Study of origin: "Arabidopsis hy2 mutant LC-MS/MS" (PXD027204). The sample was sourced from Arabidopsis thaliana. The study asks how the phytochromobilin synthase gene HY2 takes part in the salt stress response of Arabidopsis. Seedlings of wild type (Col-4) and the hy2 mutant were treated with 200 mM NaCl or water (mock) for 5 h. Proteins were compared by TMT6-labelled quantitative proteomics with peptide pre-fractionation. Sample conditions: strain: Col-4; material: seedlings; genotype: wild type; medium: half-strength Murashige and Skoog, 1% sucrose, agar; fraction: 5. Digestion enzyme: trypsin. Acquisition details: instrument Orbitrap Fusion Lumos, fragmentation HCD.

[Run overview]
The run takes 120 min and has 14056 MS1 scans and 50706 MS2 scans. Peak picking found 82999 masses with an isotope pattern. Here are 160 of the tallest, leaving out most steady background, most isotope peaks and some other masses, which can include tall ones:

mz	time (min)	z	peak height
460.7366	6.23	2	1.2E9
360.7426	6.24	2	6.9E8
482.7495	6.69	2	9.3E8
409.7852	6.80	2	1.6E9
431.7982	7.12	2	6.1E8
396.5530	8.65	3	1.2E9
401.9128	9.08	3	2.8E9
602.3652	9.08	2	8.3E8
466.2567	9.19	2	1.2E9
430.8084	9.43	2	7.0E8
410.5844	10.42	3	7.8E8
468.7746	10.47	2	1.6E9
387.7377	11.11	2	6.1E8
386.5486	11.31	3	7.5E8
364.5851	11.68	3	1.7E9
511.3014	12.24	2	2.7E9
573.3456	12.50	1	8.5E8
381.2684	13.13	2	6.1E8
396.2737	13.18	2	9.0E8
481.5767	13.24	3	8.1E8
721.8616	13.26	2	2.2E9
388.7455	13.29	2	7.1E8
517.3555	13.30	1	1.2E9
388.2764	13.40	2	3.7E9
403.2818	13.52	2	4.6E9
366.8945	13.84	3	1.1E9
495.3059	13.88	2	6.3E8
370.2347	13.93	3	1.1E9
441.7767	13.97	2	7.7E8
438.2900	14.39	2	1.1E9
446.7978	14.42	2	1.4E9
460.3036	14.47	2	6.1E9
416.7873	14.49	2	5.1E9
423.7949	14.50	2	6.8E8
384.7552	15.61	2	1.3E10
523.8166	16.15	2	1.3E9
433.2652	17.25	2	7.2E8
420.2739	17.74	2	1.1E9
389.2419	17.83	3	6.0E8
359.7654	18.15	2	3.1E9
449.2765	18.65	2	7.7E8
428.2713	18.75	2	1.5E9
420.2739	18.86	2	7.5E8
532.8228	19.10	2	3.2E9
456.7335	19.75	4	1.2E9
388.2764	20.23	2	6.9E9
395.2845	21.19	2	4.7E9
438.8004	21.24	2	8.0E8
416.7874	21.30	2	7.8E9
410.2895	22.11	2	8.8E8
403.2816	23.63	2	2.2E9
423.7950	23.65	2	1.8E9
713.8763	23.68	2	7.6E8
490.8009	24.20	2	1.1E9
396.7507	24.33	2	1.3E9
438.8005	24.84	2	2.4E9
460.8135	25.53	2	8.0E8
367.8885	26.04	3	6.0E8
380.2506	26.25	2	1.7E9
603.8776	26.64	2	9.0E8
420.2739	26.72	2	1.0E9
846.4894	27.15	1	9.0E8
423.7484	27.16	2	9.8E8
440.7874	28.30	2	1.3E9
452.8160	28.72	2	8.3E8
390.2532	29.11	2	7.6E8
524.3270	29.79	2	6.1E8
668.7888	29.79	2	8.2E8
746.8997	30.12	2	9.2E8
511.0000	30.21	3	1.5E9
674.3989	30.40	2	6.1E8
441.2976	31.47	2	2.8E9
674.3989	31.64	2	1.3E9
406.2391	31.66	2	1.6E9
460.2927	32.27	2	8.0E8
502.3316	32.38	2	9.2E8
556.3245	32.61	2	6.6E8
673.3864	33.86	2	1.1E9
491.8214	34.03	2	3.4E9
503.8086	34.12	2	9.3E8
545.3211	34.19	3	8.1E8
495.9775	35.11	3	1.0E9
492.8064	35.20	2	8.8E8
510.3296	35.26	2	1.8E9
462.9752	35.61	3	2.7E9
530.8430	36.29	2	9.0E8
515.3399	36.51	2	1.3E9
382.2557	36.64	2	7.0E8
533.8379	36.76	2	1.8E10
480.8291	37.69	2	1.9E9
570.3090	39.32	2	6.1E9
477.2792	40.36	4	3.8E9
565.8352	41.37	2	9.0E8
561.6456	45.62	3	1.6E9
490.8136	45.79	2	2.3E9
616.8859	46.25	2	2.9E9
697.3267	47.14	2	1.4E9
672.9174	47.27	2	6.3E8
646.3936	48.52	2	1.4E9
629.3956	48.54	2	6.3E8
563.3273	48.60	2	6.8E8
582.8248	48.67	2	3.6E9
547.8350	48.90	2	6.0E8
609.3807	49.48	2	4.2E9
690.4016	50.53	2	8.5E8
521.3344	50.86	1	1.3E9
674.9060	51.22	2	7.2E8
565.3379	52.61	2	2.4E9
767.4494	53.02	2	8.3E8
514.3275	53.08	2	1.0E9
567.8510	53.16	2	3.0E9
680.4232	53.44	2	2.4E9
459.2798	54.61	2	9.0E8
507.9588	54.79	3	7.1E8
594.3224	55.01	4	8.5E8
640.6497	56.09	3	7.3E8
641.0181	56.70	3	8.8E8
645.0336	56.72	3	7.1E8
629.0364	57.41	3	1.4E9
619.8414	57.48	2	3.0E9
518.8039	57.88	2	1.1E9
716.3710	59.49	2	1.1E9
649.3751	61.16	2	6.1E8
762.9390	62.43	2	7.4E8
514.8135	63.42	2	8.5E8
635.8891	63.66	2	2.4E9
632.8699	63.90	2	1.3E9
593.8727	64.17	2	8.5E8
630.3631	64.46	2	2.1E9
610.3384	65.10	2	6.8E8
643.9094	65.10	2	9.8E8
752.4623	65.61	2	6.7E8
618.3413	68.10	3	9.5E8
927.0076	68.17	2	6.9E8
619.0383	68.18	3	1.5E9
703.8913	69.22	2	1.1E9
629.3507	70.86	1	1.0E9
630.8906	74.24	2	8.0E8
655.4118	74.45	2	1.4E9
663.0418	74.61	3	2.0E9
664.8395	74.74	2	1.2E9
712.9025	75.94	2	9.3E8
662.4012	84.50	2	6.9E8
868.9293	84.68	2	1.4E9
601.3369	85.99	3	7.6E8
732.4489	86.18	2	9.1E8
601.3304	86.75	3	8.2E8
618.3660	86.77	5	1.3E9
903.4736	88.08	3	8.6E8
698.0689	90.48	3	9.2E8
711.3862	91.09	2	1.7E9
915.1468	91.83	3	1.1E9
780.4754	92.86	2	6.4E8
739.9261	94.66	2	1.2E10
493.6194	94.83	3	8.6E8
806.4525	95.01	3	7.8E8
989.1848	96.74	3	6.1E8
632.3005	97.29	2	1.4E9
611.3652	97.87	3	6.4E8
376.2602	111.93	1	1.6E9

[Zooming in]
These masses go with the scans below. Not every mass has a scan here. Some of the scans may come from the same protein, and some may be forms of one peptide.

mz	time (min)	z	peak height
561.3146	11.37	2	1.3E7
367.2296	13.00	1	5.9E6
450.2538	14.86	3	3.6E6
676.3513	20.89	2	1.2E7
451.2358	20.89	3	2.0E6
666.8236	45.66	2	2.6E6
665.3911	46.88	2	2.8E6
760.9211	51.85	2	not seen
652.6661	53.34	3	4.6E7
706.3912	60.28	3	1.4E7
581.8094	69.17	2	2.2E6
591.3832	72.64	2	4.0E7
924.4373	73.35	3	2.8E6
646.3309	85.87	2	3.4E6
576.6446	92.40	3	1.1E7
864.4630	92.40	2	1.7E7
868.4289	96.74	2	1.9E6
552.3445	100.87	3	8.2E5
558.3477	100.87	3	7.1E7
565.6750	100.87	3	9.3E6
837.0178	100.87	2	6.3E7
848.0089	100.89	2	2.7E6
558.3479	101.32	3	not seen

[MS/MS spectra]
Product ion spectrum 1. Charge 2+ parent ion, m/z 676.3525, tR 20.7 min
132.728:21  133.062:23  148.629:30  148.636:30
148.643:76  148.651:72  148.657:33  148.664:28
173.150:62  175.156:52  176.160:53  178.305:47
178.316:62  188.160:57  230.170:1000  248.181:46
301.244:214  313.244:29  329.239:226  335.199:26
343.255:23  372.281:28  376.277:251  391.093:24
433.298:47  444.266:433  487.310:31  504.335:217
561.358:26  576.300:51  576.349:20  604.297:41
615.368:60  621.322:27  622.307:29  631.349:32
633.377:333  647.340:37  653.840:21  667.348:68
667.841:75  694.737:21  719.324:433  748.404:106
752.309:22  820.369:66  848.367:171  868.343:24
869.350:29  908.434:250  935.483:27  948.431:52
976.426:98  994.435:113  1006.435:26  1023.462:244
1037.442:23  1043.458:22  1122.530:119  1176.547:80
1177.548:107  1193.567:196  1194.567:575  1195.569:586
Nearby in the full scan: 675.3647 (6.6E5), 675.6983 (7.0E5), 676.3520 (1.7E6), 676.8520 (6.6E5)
Labelled peaks: 376.28 is y1 +K[+229.1629], 504.34 is y2 +Q, 633.38 is y3 +E, 748.40 is y4 +D, 908.43 is y5 +C[+57.0215], 1023.46 is y6 +D, 329.24 is b1 +[+229.1629]-V, 444.27 is b2 +D, 604.30 is b3 +C[+57.0215], 719.32 is b4 +D, 848.37 is b5 +E, 976.43 is b6 +Q, 487.31 is y2-NH3, 615.37 is y3-H2O, 1006.44 is y6-NH3, 301.24 is a1, 576.30 is a3, 820.37 is a5, 948.43 is a6, 667.35 is precursor-H2O++, 667.84 is precursor-NH3++, 391.09 is int. DC[+57.0215]D, 230.17 is whole tag
Rank 1: [+229.1629]-VDC[+57.0215]DEQK[+229.1629]
ID confidence: high, 99%

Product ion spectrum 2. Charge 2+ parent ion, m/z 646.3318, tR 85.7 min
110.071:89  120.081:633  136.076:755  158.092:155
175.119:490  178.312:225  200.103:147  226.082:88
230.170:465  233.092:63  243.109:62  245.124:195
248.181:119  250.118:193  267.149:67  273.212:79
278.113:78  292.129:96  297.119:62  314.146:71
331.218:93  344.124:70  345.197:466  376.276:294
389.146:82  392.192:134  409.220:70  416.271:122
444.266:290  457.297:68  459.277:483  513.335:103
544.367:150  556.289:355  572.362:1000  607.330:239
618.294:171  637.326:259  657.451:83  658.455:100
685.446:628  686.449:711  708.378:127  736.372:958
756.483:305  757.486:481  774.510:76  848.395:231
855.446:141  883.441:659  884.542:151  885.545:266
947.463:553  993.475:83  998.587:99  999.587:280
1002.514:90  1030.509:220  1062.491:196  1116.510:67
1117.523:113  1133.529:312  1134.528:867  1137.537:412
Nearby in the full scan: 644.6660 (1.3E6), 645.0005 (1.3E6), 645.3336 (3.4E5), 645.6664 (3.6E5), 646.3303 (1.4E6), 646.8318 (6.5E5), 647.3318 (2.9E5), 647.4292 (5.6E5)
Labelled peaks: 175.12 is y1 +R, 409.22 is y3 +FS, 556.29 is y4 +F, 848.40 is y6 +YE, 947.46 is y7 +V, 345.20 is b1 +[+229.1629]-D, 444.27 is b2 +V, 607.33 is b3 +Y, 736.37 is b4 +E, 883.44 is b5 +F, 1030.51 is b6 +F, 158.09 is y1-NH3, 245.12 is y2-NH3, 392.19 is y3-NH3, 416.27 is a2, 708.38 is a4, 855.45 is a5, 1002.51 is a6, 637.33 is precursor-H2O++, 120.08 is Imm-F, 136.08 is Imm-Y, 230.17 is whole tag
Rank 1: [+229.1629]-DVYEFFSR
ID confidence: high, 99%

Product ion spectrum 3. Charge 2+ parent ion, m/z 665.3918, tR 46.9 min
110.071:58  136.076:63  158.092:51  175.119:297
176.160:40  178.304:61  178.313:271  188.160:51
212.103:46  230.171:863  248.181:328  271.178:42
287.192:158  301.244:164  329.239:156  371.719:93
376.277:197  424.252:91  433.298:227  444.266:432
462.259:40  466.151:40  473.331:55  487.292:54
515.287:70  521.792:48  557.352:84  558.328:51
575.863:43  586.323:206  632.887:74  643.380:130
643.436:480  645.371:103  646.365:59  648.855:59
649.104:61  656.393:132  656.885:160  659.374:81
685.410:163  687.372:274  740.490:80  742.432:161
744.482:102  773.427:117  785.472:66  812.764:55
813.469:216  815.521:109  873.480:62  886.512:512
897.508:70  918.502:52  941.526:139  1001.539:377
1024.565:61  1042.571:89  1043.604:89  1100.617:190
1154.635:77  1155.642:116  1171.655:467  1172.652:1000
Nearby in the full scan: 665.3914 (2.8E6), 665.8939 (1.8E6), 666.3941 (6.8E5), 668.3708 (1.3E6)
Labelled peaks: 175.12 is y1 +R, 645.37 is y6, 773.43 is y7 +Q, 886.51 is y8 +I, 1001.54 is y9 +D, 329.24 is b1 +[+229.1629]-V, 444.27 is b2 +D, 557.35 is b3 +I, 685.41 is b4 +Q, 742.43 is b5 +G, 813.47 is b6 +A, 941.53 is b7 +Q, 1042.57 is b8 +T, 158.09 is y1-NH3, 271.18 is y2-NH3, 1024.57 is b8-H2O, 301.24 is a1, 785.47 is a6, 230.17 is whole tag
Rank 1: [+229.1629]-VDIQGAQTLR
ID confidence: high, 99%
Probable co-eluting peptide: [+229.1629]-GPMATPIGK[+229.1629] [z=2] - 376.28 is y1, 433.30 is y2, 515.29 is b3, 586.32 is b4, 643.44 is y4, 687.37 is b5, 744.48 is y5, 815.52 is y6, 897.51 is b7

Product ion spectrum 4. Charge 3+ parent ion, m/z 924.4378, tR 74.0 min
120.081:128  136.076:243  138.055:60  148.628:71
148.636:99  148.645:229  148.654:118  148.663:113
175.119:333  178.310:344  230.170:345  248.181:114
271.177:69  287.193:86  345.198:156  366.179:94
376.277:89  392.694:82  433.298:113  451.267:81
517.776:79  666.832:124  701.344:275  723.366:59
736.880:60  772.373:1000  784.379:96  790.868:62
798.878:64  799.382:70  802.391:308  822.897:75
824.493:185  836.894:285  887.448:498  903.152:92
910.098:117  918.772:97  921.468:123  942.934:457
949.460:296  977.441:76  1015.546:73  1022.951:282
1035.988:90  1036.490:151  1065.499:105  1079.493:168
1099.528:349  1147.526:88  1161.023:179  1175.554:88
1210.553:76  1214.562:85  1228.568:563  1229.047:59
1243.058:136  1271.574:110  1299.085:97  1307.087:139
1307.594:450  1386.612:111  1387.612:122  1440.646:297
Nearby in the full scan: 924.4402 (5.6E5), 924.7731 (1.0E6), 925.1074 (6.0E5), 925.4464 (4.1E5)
Labelled peaks: 175.12 is y1 +R, 451.27 is y3 +YL, 887.45 is y6 +C[+57.0215]IY, 1099.53 is y8 +PD, 1228.57 is y9 +E, 1440.65 is y11 +PD, 798.88 is y12++ +R, 1035.99 is y16++, 1243.06 is y22++, 287.19 is b1 +[+229.1629]-G, 701.34 is b7, 802.39 is b8 +T, 949.46 is b9 +F, 1175.55 is b11 +PE, 772.37 is b14++ +RPD, 836.89 is b15++ +E, 942.93 is b17++ +PD, 1022.95 is b18++ +C[+57.0215], 1079.49 is b19++ +I, 1161.02 is b20++ +Y, 271.18 is y2-NH3, 1210.55 is y9-H2O, 784.38 is b8-H2O, 921.47 is a9, 120.08 is Imm-F, 136.08 is Imm-Y, 230.17 is whole tag, 799.38 is y12++ 13C, 1036.49 is y16++ 13C
Rank 1: [+229.1629]-GGGGGGETFPERPDEPDC[+57.0215]IYYLR
ID confidence: high, 99%

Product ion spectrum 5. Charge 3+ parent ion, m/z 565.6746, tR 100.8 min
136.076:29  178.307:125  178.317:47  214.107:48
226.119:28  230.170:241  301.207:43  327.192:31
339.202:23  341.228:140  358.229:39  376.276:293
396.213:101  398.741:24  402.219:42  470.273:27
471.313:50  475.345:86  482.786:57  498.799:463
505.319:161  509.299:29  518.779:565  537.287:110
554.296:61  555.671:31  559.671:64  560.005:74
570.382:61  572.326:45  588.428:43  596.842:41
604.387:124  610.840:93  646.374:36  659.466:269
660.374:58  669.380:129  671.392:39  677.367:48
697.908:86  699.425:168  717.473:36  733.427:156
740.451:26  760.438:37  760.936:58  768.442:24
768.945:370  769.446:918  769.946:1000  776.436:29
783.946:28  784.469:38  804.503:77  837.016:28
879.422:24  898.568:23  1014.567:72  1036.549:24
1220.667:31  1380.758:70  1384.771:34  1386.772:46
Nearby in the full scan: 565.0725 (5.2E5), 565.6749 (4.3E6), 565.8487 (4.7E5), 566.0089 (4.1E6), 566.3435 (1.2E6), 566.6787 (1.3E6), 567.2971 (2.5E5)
Labelled peaks: 376.28 is y1 +K[+229.1629], 475.35 is y2 +V, 588.43 is y3 +L, 659.47 is y4 +A, 398.74 is y5++ +D[+21.9819], 498.80 is y7++ +SL, 697.91 is y11++, 301.21 is b1 +[+229.1629]-A, 358.23 is b2 +G, 471.31 is b3 +I, 570.38 is b4 +V, 699.43 is b5 +E, 1036.55 is b8 +SLD[+21.9819], 1220.67 is b10 +AL, 768.44 is b6-H2O, 559.67 is precursor-H2O+++, 230.17 is whole tag, 560.01 is precursor-H2O+++ 13C
Rank 1: [+229.1629]-AGIVESLDALVK[+229.1629] plus a sodium ion in place of a proton (+21.982 Da), site not determined
ID confidence: fairly high, 90%

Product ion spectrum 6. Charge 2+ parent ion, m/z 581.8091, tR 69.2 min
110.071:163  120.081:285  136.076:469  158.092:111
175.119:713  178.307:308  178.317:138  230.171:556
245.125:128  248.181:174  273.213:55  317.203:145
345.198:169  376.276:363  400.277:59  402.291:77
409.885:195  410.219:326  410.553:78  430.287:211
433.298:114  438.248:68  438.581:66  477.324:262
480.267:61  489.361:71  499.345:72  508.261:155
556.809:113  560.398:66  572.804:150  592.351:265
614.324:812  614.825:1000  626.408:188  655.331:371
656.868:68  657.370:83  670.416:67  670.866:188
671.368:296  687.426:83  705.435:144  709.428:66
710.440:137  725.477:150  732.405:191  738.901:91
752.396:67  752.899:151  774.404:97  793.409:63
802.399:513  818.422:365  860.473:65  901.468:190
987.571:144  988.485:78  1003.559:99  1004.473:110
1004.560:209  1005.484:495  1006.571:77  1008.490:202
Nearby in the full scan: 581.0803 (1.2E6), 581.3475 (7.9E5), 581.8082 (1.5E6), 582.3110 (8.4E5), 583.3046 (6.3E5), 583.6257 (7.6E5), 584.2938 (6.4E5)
Labelled peaks: 175.12 is y1 +R, 818.42 is y6, 345.20 is b1 +[+229.1629]-D, 508.26 is b2 +Y, 655.33 is b3 +F, 802.40 is b4 +F, 901.47 is b5 +V, 158.09 is y1-NH3, 245.13 is y2-NH3, 317.20 is a1, 480.27 is a2, 774.40 is a4, 572.80 is precursor-H2O++, 120.08 is Imm-F, 136.08 is Imm-Y, 230.17 is whole tag
Rank 1: [+229.1629]-DYFFVSR
ID confidence: medium, 80%
Runners-up: anything else - very low, 20%

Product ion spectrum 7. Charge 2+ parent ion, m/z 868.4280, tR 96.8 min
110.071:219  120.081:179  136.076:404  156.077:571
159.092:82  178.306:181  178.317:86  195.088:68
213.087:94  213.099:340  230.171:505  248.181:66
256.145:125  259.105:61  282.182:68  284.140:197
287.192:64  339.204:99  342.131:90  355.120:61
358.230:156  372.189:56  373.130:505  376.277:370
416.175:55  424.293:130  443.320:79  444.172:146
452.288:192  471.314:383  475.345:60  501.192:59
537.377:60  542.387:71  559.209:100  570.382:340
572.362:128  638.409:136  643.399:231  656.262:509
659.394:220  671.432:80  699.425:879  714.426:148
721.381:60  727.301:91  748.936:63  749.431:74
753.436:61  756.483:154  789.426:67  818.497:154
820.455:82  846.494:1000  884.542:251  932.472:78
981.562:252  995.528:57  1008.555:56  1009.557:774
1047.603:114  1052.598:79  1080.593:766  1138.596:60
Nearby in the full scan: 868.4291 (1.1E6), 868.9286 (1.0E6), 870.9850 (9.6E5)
Labelled peaks: 156.08 is y1 +H, 213.10 is y2 +G, 373.13 is y3 +C[+57.0215], 559.21 is y4 +W, 656.26 is y5 +P, 727.30 is y6 +A, 287.19 is b1 +[+229.1629]-G, 358.23 is b2 +A, 471.31 is b3 +L, 570.38 is b4 +V, 699.43 is b5 +E, 846.49 is b6 +F, 1009.56 is b7 +Y, 1080.59 is b8 +A, 195.09 is y2-H2O, 355.12 is y3-H2O, 443.32 is a3, 542.39 is a4, 671.43 is a5, 818.50 is a6, 981.56 is a7, 1052.60 is a8, 256.15 is int. PW-CO, 284.14 is int. PW, 444.17 is int. PWC[+57.0215], 501.19 is int. PWC[+57.0215]G, 110.07 is Imm-H, 120.08 is Imm-F, 136.08 is Imm-Y, 159.09 is Imm-W, 230.17 is whole tag
Rank 1: [+229.1629]-GALVEFYAPWC[+57.0215]GH
ID confidence: high, 99%

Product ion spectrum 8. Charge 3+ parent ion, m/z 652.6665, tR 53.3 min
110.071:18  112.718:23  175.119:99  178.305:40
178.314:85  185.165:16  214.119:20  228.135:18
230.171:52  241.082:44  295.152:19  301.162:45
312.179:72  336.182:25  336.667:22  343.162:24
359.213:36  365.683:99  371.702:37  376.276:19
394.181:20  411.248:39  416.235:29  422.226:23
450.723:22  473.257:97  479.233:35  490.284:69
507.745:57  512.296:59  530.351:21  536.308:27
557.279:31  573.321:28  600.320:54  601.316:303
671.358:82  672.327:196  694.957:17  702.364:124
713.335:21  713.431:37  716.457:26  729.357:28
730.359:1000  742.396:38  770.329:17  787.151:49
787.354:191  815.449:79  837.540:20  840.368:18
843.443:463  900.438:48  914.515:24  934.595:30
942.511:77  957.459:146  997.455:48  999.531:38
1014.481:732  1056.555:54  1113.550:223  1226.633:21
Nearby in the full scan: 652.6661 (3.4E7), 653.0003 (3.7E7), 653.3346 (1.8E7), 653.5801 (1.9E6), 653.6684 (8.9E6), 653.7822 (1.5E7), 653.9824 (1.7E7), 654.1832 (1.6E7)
Labelled peaks: 175.12 is y1 +R, 312.18 is y2 +H, 411.25 is y3 +V, 512.30 is y4 +T, 672.33 is y5 +C[+57.0215], 336.67 is y5++, 787.35 is y6 +D, 394.18 is y6++, 900.44 is y7 +L, 450.72 is y7++, 957.46 is y8 +G, 479.23 is y8++, 1014.48 is y9 +G, 507.75 is y9++, 1113.55 is y10 +V, 557.28 is y10++, 1226.63 is y11 +L, 359.21 is b1 +[+229.1629]-E, 416.24 is b2 +G, 473.26 is b3 +G, 601.32 is b4 +Q, 730.36 is b5 +E, 843.44 is b6 +L, 942.51 is b7 +V, 999.53 is b8 +G, 1056.56 is b9 +G, 295.15 is y2-NH3, 770.33 is y6-NH3, 997.46 is y9-NH3, 713.34 is b5-NH3, 573.32 is a4, 702.36 is a5, 815.45 is a6, 914.52 is a7, 214.12 is int. VGG, 228.14 is int. GGL, 343.16 is int. GGLD, 110.07 is Imm-H, 230.17 is whole tag
Rank 1: [+229.1629]-EGGQELVGGLDC[+57.0215]TVHR
ID confidence: high, 99%

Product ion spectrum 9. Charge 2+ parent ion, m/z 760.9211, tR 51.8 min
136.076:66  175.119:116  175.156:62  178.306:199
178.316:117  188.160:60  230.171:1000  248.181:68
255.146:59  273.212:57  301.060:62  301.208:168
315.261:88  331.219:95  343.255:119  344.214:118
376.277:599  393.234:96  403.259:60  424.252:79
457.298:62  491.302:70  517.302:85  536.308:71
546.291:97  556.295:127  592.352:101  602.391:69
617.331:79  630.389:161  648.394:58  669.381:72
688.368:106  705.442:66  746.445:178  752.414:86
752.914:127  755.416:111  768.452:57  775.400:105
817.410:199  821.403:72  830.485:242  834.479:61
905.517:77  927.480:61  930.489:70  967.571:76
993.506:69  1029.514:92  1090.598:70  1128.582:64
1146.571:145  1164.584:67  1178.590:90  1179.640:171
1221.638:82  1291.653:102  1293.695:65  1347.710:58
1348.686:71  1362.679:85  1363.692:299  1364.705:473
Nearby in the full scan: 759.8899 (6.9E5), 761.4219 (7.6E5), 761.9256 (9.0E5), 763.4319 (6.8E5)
Labelled peaks: 376.28 is y1 +K[+229.1629], 536.31 is y2 +C[+57.0215], 746.45 is y4 +PL, 993.51 is y6 +SC[+57.0215], 1178.59 is y8 +NA, 343.26 is b1 +[+229.1629]-I, 457.30 is b2 +N, 775.40 is b5 +ASC[+57.0215], 315.26 is a1, 752.41 is precursor-NH3++, 230.17 is whole tag, 752.91 is precursor-NH3++ 13C
Rank 1: [+229.1629]-INASC[+57.0215]PLC[+57.0215]K[+229.1629]
ID confidence: fairly high, 85%
Runners-up: anything else - very low, 15%

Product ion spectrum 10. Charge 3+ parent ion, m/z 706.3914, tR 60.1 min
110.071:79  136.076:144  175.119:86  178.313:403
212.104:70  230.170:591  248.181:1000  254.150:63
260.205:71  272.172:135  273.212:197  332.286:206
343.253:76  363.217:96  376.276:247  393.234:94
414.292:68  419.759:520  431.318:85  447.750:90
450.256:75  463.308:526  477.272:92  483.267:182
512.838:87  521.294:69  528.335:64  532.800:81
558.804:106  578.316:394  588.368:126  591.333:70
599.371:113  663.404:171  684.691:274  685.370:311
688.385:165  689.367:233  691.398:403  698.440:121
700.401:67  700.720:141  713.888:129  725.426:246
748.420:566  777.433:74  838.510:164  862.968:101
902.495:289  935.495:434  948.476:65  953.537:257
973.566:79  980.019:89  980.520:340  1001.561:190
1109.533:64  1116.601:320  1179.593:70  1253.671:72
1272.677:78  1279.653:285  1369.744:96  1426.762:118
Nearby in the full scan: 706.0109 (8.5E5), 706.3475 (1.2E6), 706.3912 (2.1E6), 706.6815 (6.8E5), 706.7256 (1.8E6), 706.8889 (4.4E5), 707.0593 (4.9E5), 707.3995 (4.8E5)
Labelled peaks: 175.12 is y1 +R, 1369.74 is y9, 685.37 is y9++, 1426.76 is y10 +G, 713.89 is y10++, 862.97 is y13++ +QAV, 393.23 is b1 +[+229.1629]-Y, 521.29 is b2 +Q, 691.40 is b4 +AV, 748.42 is b5 +G, 663.40 is a4, 700.72 is precursor-NH3+++, 136.08 is Imm-Y, 230.17 is whole tag
Rank 1: [+229.1629]-YQAVGVTTQC[+57.0215]K[+229.1629]TFR
ID confidence: low, 40%
Runners-up: anything else - low, 60%

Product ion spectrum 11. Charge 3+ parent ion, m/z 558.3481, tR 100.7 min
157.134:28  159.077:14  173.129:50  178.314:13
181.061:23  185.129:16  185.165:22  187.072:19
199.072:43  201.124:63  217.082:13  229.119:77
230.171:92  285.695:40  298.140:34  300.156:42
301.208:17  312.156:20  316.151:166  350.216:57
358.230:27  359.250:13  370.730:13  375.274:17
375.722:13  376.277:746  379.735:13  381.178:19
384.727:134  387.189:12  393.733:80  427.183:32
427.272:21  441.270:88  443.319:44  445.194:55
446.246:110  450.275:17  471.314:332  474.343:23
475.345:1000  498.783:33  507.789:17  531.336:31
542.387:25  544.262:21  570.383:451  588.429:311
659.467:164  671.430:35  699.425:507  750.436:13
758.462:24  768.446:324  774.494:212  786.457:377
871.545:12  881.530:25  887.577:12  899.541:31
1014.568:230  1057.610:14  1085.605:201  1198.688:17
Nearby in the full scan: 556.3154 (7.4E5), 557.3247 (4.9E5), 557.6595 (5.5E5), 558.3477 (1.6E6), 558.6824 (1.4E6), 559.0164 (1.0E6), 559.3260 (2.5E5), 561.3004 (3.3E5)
Relative to scan 5, the neutral mass is about 21.98 Da lighter. The peaks in common include that scan's b2, b3, b4, b5, y1, y2, y3 and y4. Shifted by that mass: scan 5's b8 to 1014.57, b10 to 1198.69.
Labelled peaks: 376.28 is y1 +K[+229.1629], 475.35 is y2 +V, 588.43 is y3 +L, 659.47 is y4 +A, 774.49 is y5 +D, 887.58 is y6 +L, 301.21 is b1 +[+229.1629]-A, 358.23 is b2 +G, 471.31 is b3 +I, 570.38 is b4 +V, 699.43 is b5 +E, 786.46 is b6 +S, 899.54 is b7 +L, 1014.57 is b8 +D, 1085.61 is b9 +A, 1198.69 is b10 +L, 359.25 is y1-NH3, 768.45 is b6-H2O, 881.53 is b7-H2O, 443.32 is a3, 542.39 is a4, 671.43 is a5, 758.46 is a6, 871.55 is a7, 1057.61 is a9, 157.13 is int. AL-CO, 159.08 is int. DA-CO, 173.13 is int. SL-CO, 185.13 is int. AL, 187.07 is int. DA, 199.07 is int. ES-H2O, 201.12 is int. SL, 217.08 is int. ES, 229.12 is int. VE, 298.14 is int. VES-H2O, 300.16 is int. LDA, 316.15 is int. VES, 387.19 is int. SLDA, 445.19 is int. ESLD, 230.17 is whole tag
Rank 1: [+229.1629]-AGIVESLDALVK[+229.1629]
ID confidence: high, 99%

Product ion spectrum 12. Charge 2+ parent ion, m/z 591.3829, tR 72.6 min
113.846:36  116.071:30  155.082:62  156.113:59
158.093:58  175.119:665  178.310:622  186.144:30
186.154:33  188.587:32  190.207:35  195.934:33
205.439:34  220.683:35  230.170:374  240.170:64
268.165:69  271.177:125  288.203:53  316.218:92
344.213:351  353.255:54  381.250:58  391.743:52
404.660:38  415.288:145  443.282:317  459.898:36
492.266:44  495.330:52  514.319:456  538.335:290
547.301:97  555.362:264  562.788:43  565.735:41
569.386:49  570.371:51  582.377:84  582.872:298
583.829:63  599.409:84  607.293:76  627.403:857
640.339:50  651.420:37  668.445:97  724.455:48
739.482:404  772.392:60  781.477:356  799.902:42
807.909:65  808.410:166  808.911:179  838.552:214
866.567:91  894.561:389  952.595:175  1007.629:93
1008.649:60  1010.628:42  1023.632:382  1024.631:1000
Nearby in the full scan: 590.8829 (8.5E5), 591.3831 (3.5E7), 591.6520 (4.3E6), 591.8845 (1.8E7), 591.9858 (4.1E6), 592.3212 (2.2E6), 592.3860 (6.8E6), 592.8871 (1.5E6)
Labelled peaks: 175.12 is y1 +R, 288.20 is y2 +I, 555.36 is y5 +PGL, 668.45 is y6 +L, 739.48 is y7 +A, 838.55 is y8 +V, 344.21 is b1 +[+229.1629]-N, 443.28 is b2 +V, 514.32 is b3 +A, 627.40 is b4 +L, 724.46 is b5 +P, 781.48 is b6 +G, 894.56 is b7 +L, 158.09 is y1-NH3, 271.18 is y2-NH3, 538.34 is y5-NH3, 651.42 is y6-NH3, 316.22 is a1, 415.29 is a2, 599.41 is a4, 866.57 is a7, 582.38 is precursor-H2O++, 582.87 is precursor-NH3++, 155.08 is int. PG, 268.17 is int. LPG, 381.25 is int. VALP, 230.17 is whole tag
Rank 1: [+229.1629]-NVALPGLIR
ID confidence: high, 99%

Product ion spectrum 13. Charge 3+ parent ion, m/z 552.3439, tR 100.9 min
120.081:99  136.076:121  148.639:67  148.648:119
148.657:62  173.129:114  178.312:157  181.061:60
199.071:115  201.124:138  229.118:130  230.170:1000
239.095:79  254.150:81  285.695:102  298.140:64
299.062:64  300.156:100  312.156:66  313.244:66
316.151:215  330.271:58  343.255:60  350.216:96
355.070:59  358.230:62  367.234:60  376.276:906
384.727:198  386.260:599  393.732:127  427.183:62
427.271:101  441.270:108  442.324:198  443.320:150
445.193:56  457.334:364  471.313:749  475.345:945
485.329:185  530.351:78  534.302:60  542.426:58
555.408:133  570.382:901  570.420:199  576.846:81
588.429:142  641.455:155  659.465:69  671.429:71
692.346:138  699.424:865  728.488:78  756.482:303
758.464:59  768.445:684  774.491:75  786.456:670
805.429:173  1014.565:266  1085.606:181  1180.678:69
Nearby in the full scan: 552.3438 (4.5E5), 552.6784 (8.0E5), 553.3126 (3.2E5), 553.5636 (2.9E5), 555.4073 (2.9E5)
Labelled peaks: none
Rank 1: no peptide assigned

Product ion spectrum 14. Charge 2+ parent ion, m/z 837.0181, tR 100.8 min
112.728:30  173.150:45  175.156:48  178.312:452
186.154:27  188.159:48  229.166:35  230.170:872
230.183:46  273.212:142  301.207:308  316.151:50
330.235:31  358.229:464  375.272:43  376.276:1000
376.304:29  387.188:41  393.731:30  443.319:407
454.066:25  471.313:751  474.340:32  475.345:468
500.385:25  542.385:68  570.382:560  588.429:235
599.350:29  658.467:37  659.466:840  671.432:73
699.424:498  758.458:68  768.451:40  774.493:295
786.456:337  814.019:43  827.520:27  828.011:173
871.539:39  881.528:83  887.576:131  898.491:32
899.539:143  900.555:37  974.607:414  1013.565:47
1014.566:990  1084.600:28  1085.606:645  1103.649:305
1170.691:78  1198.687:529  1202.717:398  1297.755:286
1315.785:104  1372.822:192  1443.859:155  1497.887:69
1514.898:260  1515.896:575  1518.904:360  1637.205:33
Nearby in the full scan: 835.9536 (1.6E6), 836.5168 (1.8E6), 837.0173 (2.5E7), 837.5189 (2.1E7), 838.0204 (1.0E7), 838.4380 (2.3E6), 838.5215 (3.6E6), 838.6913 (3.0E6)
The same neutral mass as scan 11, in a different charge state and at about the same time. Shared peaks include scan 11's b9, b10, y1, y2, y3, y4, y5 and y6.
Labelled peaks: 376.28 is y1 +K[+229.1629], 475.35 is y2 +V, 588.43 is y3 +L, 659.47 is y4 +A, 774.49 is y5 +D, 887.58 is y6 +L, 974.61 is y7 +S, 1103.65 is y8 +E, 1202.72 is y9 +V, 1372.82 is y11 +GI, 301.21 is b1 +[+229.1629]-A, 358.23 is b2 +G, 471.31 is b3 +I, 570.38 is b4 +V, 699.42 is b5 +E, 786.46 is b6 +S, 899.54 is b7 +L, 1014.57 is b8 +D, 1085.61 is b9 +A, 1198.69 is b10 +L, 1297.76 is b11 +V, 768.45 is b6-H2O, 881.53 is b7-H2O, 273.21 is a1, 330.24 is a2, 443.32 is a3, 542.39 is a4, 671.43 is a5, 758.46 is a6, 1170.69 is a10, 828.01 is precursor-H2O++, 316.15 is int. VES, 387.19 is int. SLDA, 230.17 is whole tag
Rank 1: [+229.1629]-AGIVESLDALVK[+229.1629]
ID confidence: high, 99%

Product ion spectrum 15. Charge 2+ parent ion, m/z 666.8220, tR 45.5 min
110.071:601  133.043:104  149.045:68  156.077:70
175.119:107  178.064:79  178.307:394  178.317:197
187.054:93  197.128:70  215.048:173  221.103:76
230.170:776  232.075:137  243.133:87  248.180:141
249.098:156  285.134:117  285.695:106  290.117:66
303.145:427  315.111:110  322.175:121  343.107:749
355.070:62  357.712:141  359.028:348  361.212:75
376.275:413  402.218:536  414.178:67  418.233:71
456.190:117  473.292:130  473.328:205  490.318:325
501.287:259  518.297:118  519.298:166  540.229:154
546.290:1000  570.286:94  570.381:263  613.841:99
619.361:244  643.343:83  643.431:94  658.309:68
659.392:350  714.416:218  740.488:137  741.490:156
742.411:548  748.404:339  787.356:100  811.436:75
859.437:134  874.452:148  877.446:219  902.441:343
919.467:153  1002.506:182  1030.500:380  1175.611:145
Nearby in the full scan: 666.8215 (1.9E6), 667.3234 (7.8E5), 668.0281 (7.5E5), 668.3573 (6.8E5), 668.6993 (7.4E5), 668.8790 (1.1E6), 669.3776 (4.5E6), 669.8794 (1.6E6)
Labelled peaks: 303.15 is y2 +HF, 787.36 is y6, 361.21 is b1 +[+229.1629]-M, 418.23 is b2 +G, 546.29 is b3 +Q, 643.34 is b4 +P, 742.41 is b5 +V, 902.44 is b6 +C[+57.0215], 1030.50 is b7 +Q, 285.13 is y2-H2O, 414.18 is y3-NH3, 518.30 is a3, 714.42 is a5, 874.45 is a6, 1002.51 is a7, 658.31 is precursor-NH3++, 110.07 is Imm-H, 133.04 is Imm-C(cam), 230.17 is whole tag
Rank 1: [+229.1629]-MGQPVC[+57.0215]QHF
ID confidence: high, 99%

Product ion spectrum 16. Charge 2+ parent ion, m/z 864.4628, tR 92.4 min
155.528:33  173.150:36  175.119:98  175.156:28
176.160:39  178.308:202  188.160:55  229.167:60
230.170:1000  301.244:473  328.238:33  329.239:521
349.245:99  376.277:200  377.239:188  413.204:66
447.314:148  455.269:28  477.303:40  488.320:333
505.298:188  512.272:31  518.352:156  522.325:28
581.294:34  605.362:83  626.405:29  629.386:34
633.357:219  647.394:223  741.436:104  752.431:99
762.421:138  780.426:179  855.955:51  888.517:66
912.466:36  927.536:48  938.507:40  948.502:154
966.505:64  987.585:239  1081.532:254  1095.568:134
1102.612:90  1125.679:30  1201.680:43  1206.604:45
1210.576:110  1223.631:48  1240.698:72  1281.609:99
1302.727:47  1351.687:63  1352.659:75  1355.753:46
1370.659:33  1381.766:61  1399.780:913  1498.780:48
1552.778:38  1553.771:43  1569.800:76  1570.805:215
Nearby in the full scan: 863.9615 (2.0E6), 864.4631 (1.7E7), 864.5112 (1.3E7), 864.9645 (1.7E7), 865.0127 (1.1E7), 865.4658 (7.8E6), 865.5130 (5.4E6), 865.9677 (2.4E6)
Labelled peaks: 376.28 is y1 +K[+229.1629], 447.31 is y2 +A, 518.35 is y3 +A, 647.39 is y4 +E, 762.42 is y5 +D, 948.50 is y6 +W, 1095.57 is y7 +F, 1223.63 is y8 +Q, 1351.69 is y9 +Q, 377.24 is b1 +[+229.1629]-F, 505.30 is b2 +Q, 633.36 is b3 +Q, 780.43 is b4 +F, 966.51 is b5 +W, 1081.53 is b6 +D, 1210.58 is b7 +E, 1281.61 is b8 +A, 1352.66 is b9 +A, 629.39 is y4-H2O, 1206.60 is y8-NH3, 349.25 is a1, 477.30 is a2, 605.36 is a3, 752.43 is a4, 938.51 is a5, 855.96 is precursor-NH3++, 230.17 is whole tag
Rank 1: [+229.1629]-FQQFWDEAAK[+229.1629]
ID confidence: high, 99%
Probable co-eluting peptide: [+229.1629]-VPTVDVSVVDLTVR [z=2] - 175.12 is y1, 488.32 is y4, 626.41 is b4, 741.44 is b5, 888.52 is y8, 927.54 is b7, 987.59 is y9, 1102.61 is y10, 1125.68 is b9, 1201.68 is y11, 1240.70 is b10, 1302.73 is y12, 1399.78 is y13

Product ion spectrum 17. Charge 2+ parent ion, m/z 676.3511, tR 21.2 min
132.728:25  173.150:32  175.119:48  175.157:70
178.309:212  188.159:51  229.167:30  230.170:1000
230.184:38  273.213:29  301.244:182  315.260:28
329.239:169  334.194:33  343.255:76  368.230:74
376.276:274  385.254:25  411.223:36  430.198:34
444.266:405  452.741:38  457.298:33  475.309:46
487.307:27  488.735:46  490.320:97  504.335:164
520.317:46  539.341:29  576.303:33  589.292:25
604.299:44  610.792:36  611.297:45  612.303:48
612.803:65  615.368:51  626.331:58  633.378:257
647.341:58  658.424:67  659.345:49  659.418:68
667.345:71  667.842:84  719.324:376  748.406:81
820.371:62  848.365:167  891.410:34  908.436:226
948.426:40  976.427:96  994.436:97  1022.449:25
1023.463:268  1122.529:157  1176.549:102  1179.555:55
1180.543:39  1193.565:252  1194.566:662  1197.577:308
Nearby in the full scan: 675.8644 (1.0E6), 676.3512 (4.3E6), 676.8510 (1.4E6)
Same precursor as scan 1. The peaks in common include that scan's b5, b6, y1, y2, y3, y4, y5 and y6.
Labelled peaks: 376.28 is y1 +K[+229.1629], 504.34 is y2 +Q, 633.38 is y3 +E, 748.41 is y4 +D, 908.44 is y5 +C[+57.0215], 1023.46 is y6 +D, 329.24 is b1 +[+229.1629]-V, 444.27 is b2 +D, 604.30 is b3 +C[+57.0215], 719.32 is b4 +D, 848.37 is b5 +E, 976.43 is b6 +Q, 487.31 is y2-NH3, 615.37 is y3-H2O, 891.41 is y5-NH3, 301.24 is a1, 576.30 is a3, 820.37 is a5, 948.43 is a6, 667.35 is precursor-H2O++, 667.84 is precursor-NH3++, 230.17 is whole tag
Rank 1: [+229.1629]-VDC[+57.0215]DEQK[+229.1629]
ID confidence: high, 99%

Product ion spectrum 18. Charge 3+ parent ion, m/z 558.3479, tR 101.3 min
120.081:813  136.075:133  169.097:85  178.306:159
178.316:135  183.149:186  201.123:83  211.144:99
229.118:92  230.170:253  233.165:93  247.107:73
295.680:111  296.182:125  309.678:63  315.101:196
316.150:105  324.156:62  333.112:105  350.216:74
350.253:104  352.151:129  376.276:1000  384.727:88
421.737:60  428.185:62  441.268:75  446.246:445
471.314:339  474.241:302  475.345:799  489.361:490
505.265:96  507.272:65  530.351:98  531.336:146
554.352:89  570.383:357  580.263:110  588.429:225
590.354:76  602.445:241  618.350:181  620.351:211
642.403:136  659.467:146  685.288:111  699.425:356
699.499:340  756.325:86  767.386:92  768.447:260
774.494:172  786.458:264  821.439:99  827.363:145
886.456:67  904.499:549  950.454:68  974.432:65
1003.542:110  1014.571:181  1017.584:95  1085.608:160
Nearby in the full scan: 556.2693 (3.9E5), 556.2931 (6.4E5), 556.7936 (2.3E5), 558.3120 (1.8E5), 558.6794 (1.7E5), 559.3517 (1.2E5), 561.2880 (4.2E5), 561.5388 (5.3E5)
Same neutral mass as scan 14, in a different charge state. Recurring here: scan 14's b6, b8, b9, y1, y2, y3, y4 and y5.
Labelled peaks: 376.28 is y1 +K[+229.1629], 475.35 is y2 +V, 588.43 is y3 +L, 659.47 is y4 +A, 774.49 is y5 +D, 471.31 is b3 +[+229.1629]-AGI, 570.38 is b4 +V, 699.43 is b5 +E, 786.46 is b6 +S, 1014.57 is b8 +LD, 1085.61 is b9 +A, 768.45 is b6-H2O, 316.15 is int. VES, 230.17 is whole tag
Rank 1: [+229.1629]-AGIVESLDALVK[+229.1629]
ID confidence: high, 99%

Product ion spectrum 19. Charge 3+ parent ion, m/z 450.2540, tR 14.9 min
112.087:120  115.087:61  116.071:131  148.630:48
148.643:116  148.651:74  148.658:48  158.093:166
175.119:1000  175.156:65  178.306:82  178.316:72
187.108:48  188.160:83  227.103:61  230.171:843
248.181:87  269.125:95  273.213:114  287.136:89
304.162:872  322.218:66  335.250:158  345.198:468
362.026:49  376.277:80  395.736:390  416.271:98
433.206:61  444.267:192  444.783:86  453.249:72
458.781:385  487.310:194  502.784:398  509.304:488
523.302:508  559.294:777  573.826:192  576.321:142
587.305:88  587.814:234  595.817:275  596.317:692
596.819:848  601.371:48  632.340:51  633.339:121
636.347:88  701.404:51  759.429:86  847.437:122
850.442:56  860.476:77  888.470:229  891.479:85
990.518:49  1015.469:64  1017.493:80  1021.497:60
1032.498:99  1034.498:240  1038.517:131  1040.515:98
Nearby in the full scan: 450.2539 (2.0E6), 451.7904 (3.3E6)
Labelled peaks: 175.12 is y1 +R, 304.16 is y2 +E, 433.21 is y3 +E, 395.74 is y4++ +K[+229.1629], 453.25 is y5++ +D, 502.78 is y6++ +V, 345.20 is b1 +[+229.1629]-D, 444.27 is b2 +V, 559.29 is b3 +D, 458.78 is b4++ +K[+229.1629], 523.30 is b5++ +E, 158.09 is y1-NH3, 287.14 is y2-NH3, 888.47 is y5-NH3, 416.27 is a2, 487.31 is int. K[+229.1629]E, 701.40 is int. VDK[+229.1629]E, 112.09 is Imm-R-NH3, 230.17 is whole tag
Rank 1: [+229.1629]-DVDK[+229.1629]EER
ID confidence: high, 99%

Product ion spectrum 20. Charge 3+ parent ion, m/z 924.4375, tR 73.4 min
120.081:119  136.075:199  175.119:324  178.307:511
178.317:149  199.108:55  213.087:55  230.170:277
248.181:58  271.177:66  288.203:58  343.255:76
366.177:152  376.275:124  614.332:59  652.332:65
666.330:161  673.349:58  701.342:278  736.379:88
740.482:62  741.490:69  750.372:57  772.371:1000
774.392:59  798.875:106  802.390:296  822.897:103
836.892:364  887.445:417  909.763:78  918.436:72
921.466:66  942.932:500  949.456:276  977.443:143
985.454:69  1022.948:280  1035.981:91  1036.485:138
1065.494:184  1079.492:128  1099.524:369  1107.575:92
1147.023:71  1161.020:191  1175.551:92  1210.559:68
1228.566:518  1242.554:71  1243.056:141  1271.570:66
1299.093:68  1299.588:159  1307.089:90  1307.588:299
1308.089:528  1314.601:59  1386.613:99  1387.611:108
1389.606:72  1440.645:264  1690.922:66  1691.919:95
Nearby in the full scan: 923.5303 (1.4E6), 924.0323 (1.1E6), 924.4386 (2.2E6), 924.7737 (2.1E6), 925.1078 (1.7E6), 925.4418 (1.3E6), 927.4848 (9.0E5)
The same precursor as scan 4. Recurring here: that scan's y1, y6, y8, y9, y11, y12++, y16++ and y22++.
Labelled peaks: 175.12 is y1 +R, 288.20 is y2 +L, 614.33 is y4 +YY, 887.45 is y6 +C[+57.0215]I, 1099.52 is y8 +PD, 1228.57 is y9 +E, 1440.65 is y11 +PD, 798.88 is y12++ +R, 985.45 is y15++ +FPE, 1035.98 is y16++ +T, 1243.06 is y22++, 701.34 is b7, 802.39 is b8 +T, 949.46 is b9 +F, 1175.55 is b11 +PE, 666.33 is b12++ +R, 772.37 is b14++ +PD, 836.89 is b15++ +E, 942.93 is b17++ +PD, 1022.95 is b18++ +C[+57.0215], 1079.49 is b19++ +I, 1161.02 is b20++ +Y, 1242.55 is b21++ +Y, 1299.09 is b22++ +L, 271.18 is y2-NH3, 1210.56 is y9-H2O, 673.35 is a7, 774.39 is a8, 921.47 is a9, 918.44 is precursor-H2O+++, 213.09 is int. PD, 120.08 is Imm-F, 136.08 is Imm-Y, 230.17 is whole tag, 1036.49 is y16++ 13C, 1299.59 is b22++ 13C
Rank 1: [+229.1629]-GGGGGGETFPERPDEPDC[+57.0215]IYYLR
ID confidence: high, 99%

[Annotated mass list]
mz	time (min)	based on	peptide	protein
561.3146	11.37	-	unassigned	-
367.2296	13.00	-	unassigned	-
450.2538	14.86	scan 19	[+229.1629]-DVDK[+229.1629]EER	Splicing factor, CC1-like protein (F4ILE1)
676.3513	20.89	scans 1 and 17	[+229.1629]-VDC[+57.0215]DEQK[+229.1629]	PDIL2-1
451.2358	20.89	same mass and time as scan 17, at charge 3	[+229.1629]-VDC[+57.0215]DEQK[+229.1629]	PDIL2-1
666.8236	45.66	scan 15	[+229.1629]-MGQPVC[+57.0215]QHF	At5g18550
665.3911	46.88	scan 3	[+229.1629]-VDIQGAQTLR	GK3
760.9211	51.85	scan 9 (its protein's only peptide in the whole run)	[+229.1629]-INASC[+57.0215]PLC[+57.0215]K[+229.1629]	F4D11.200 (rests on one peptide)
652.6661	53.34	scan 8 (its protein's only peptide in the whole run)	[+229.1629]-EGGQELVGGLDC[+57.0215]TVHR	PDX2 (rests on one peptide)
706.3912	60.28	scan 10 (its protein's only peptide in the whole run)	[+229.1629]-YQAVGVTTQC[+57.0215]K[+229.1629]TFR (only a guess)	AIG1-type G domain-containing protein (A0A654EGQ8), if the peptide is right (rests on one peptide)
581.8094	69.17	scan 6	[+229.1629]-DYFFVSR (uncertain)	GK3, if the peptide is right
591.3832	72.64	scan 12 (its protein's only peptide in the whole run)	[+229.1629]-NVALPGLIR	OEP163 (rests on one peptide)
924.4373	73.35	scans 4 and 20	[+229.1629]-GGGGGGETFPERPDEPDC[+57.0215]IYYLR	At5g18550
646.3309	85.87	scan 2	[+229.1629]-DVYEFFSR	Splicing factor, CC1-like protein (F4ILE1)
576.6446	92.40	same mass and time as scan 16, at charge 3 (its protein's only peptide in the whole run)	[+229.1629]-FQQFWDEAAK[+229.1629]	TIF3K1 (rests on one peptide)
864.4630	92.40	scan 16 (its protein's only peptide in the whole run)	[+229.1629]-FQQFWDEAAK[+229.1629]	TIF3K1 (rests on one peptide)
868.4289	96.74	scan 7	[+229.1629]-GALVEFYAPWC[+57.0215]GH	PDIL2-1
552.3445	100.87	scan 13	unassigned	-
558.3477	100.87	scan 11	[+229.1629]-AGIVESLDALVK[+229.1629]	PDIL2-1
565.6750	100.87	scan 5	[+229.1629]-AGIVESLDALVK[+229.1629] + a sodium ion in place of a proton (+21.982 Da) (site open)	PDIL2-1
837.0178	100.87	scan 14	[+229.1629]-AGIVESLDALVK[+229.1629]	PDIL2-1
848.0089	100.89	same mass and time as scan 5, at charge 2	[+229.1629]-AGIVESLDALVK[+229.1629] and a sodium ion in place of a proton (+21.982 Da), position not fixed by the fragments	PDIL2-1
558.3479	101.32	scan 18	[+229.1629]-AGIVESLDALVK[+229.1629]	PDIL2-1

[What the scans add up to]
- Scans 1, 5, 7, 11, 14, 17 and 18: 3 peptides of Protein disulfide-isomerase like 2-1 (PDIL2-1, O22263). These scans cover residues 42-54, 80-86 and 263-274 of its 361 residues.
- Scans 2 and 19: 2 peptides of Splicing factor, CC1-like protein (At2g16940, F4ILE1). These scans cover residues 94-100 and 246-253 of its 610 residues.
- Scans 4, 15 and 20: 2 peptides of Zinc finger CCCH domain-containing protein 58 (At5g18550, Q6NPN3). These scans cover residues 40-62 and 98-106 of its 465 residues.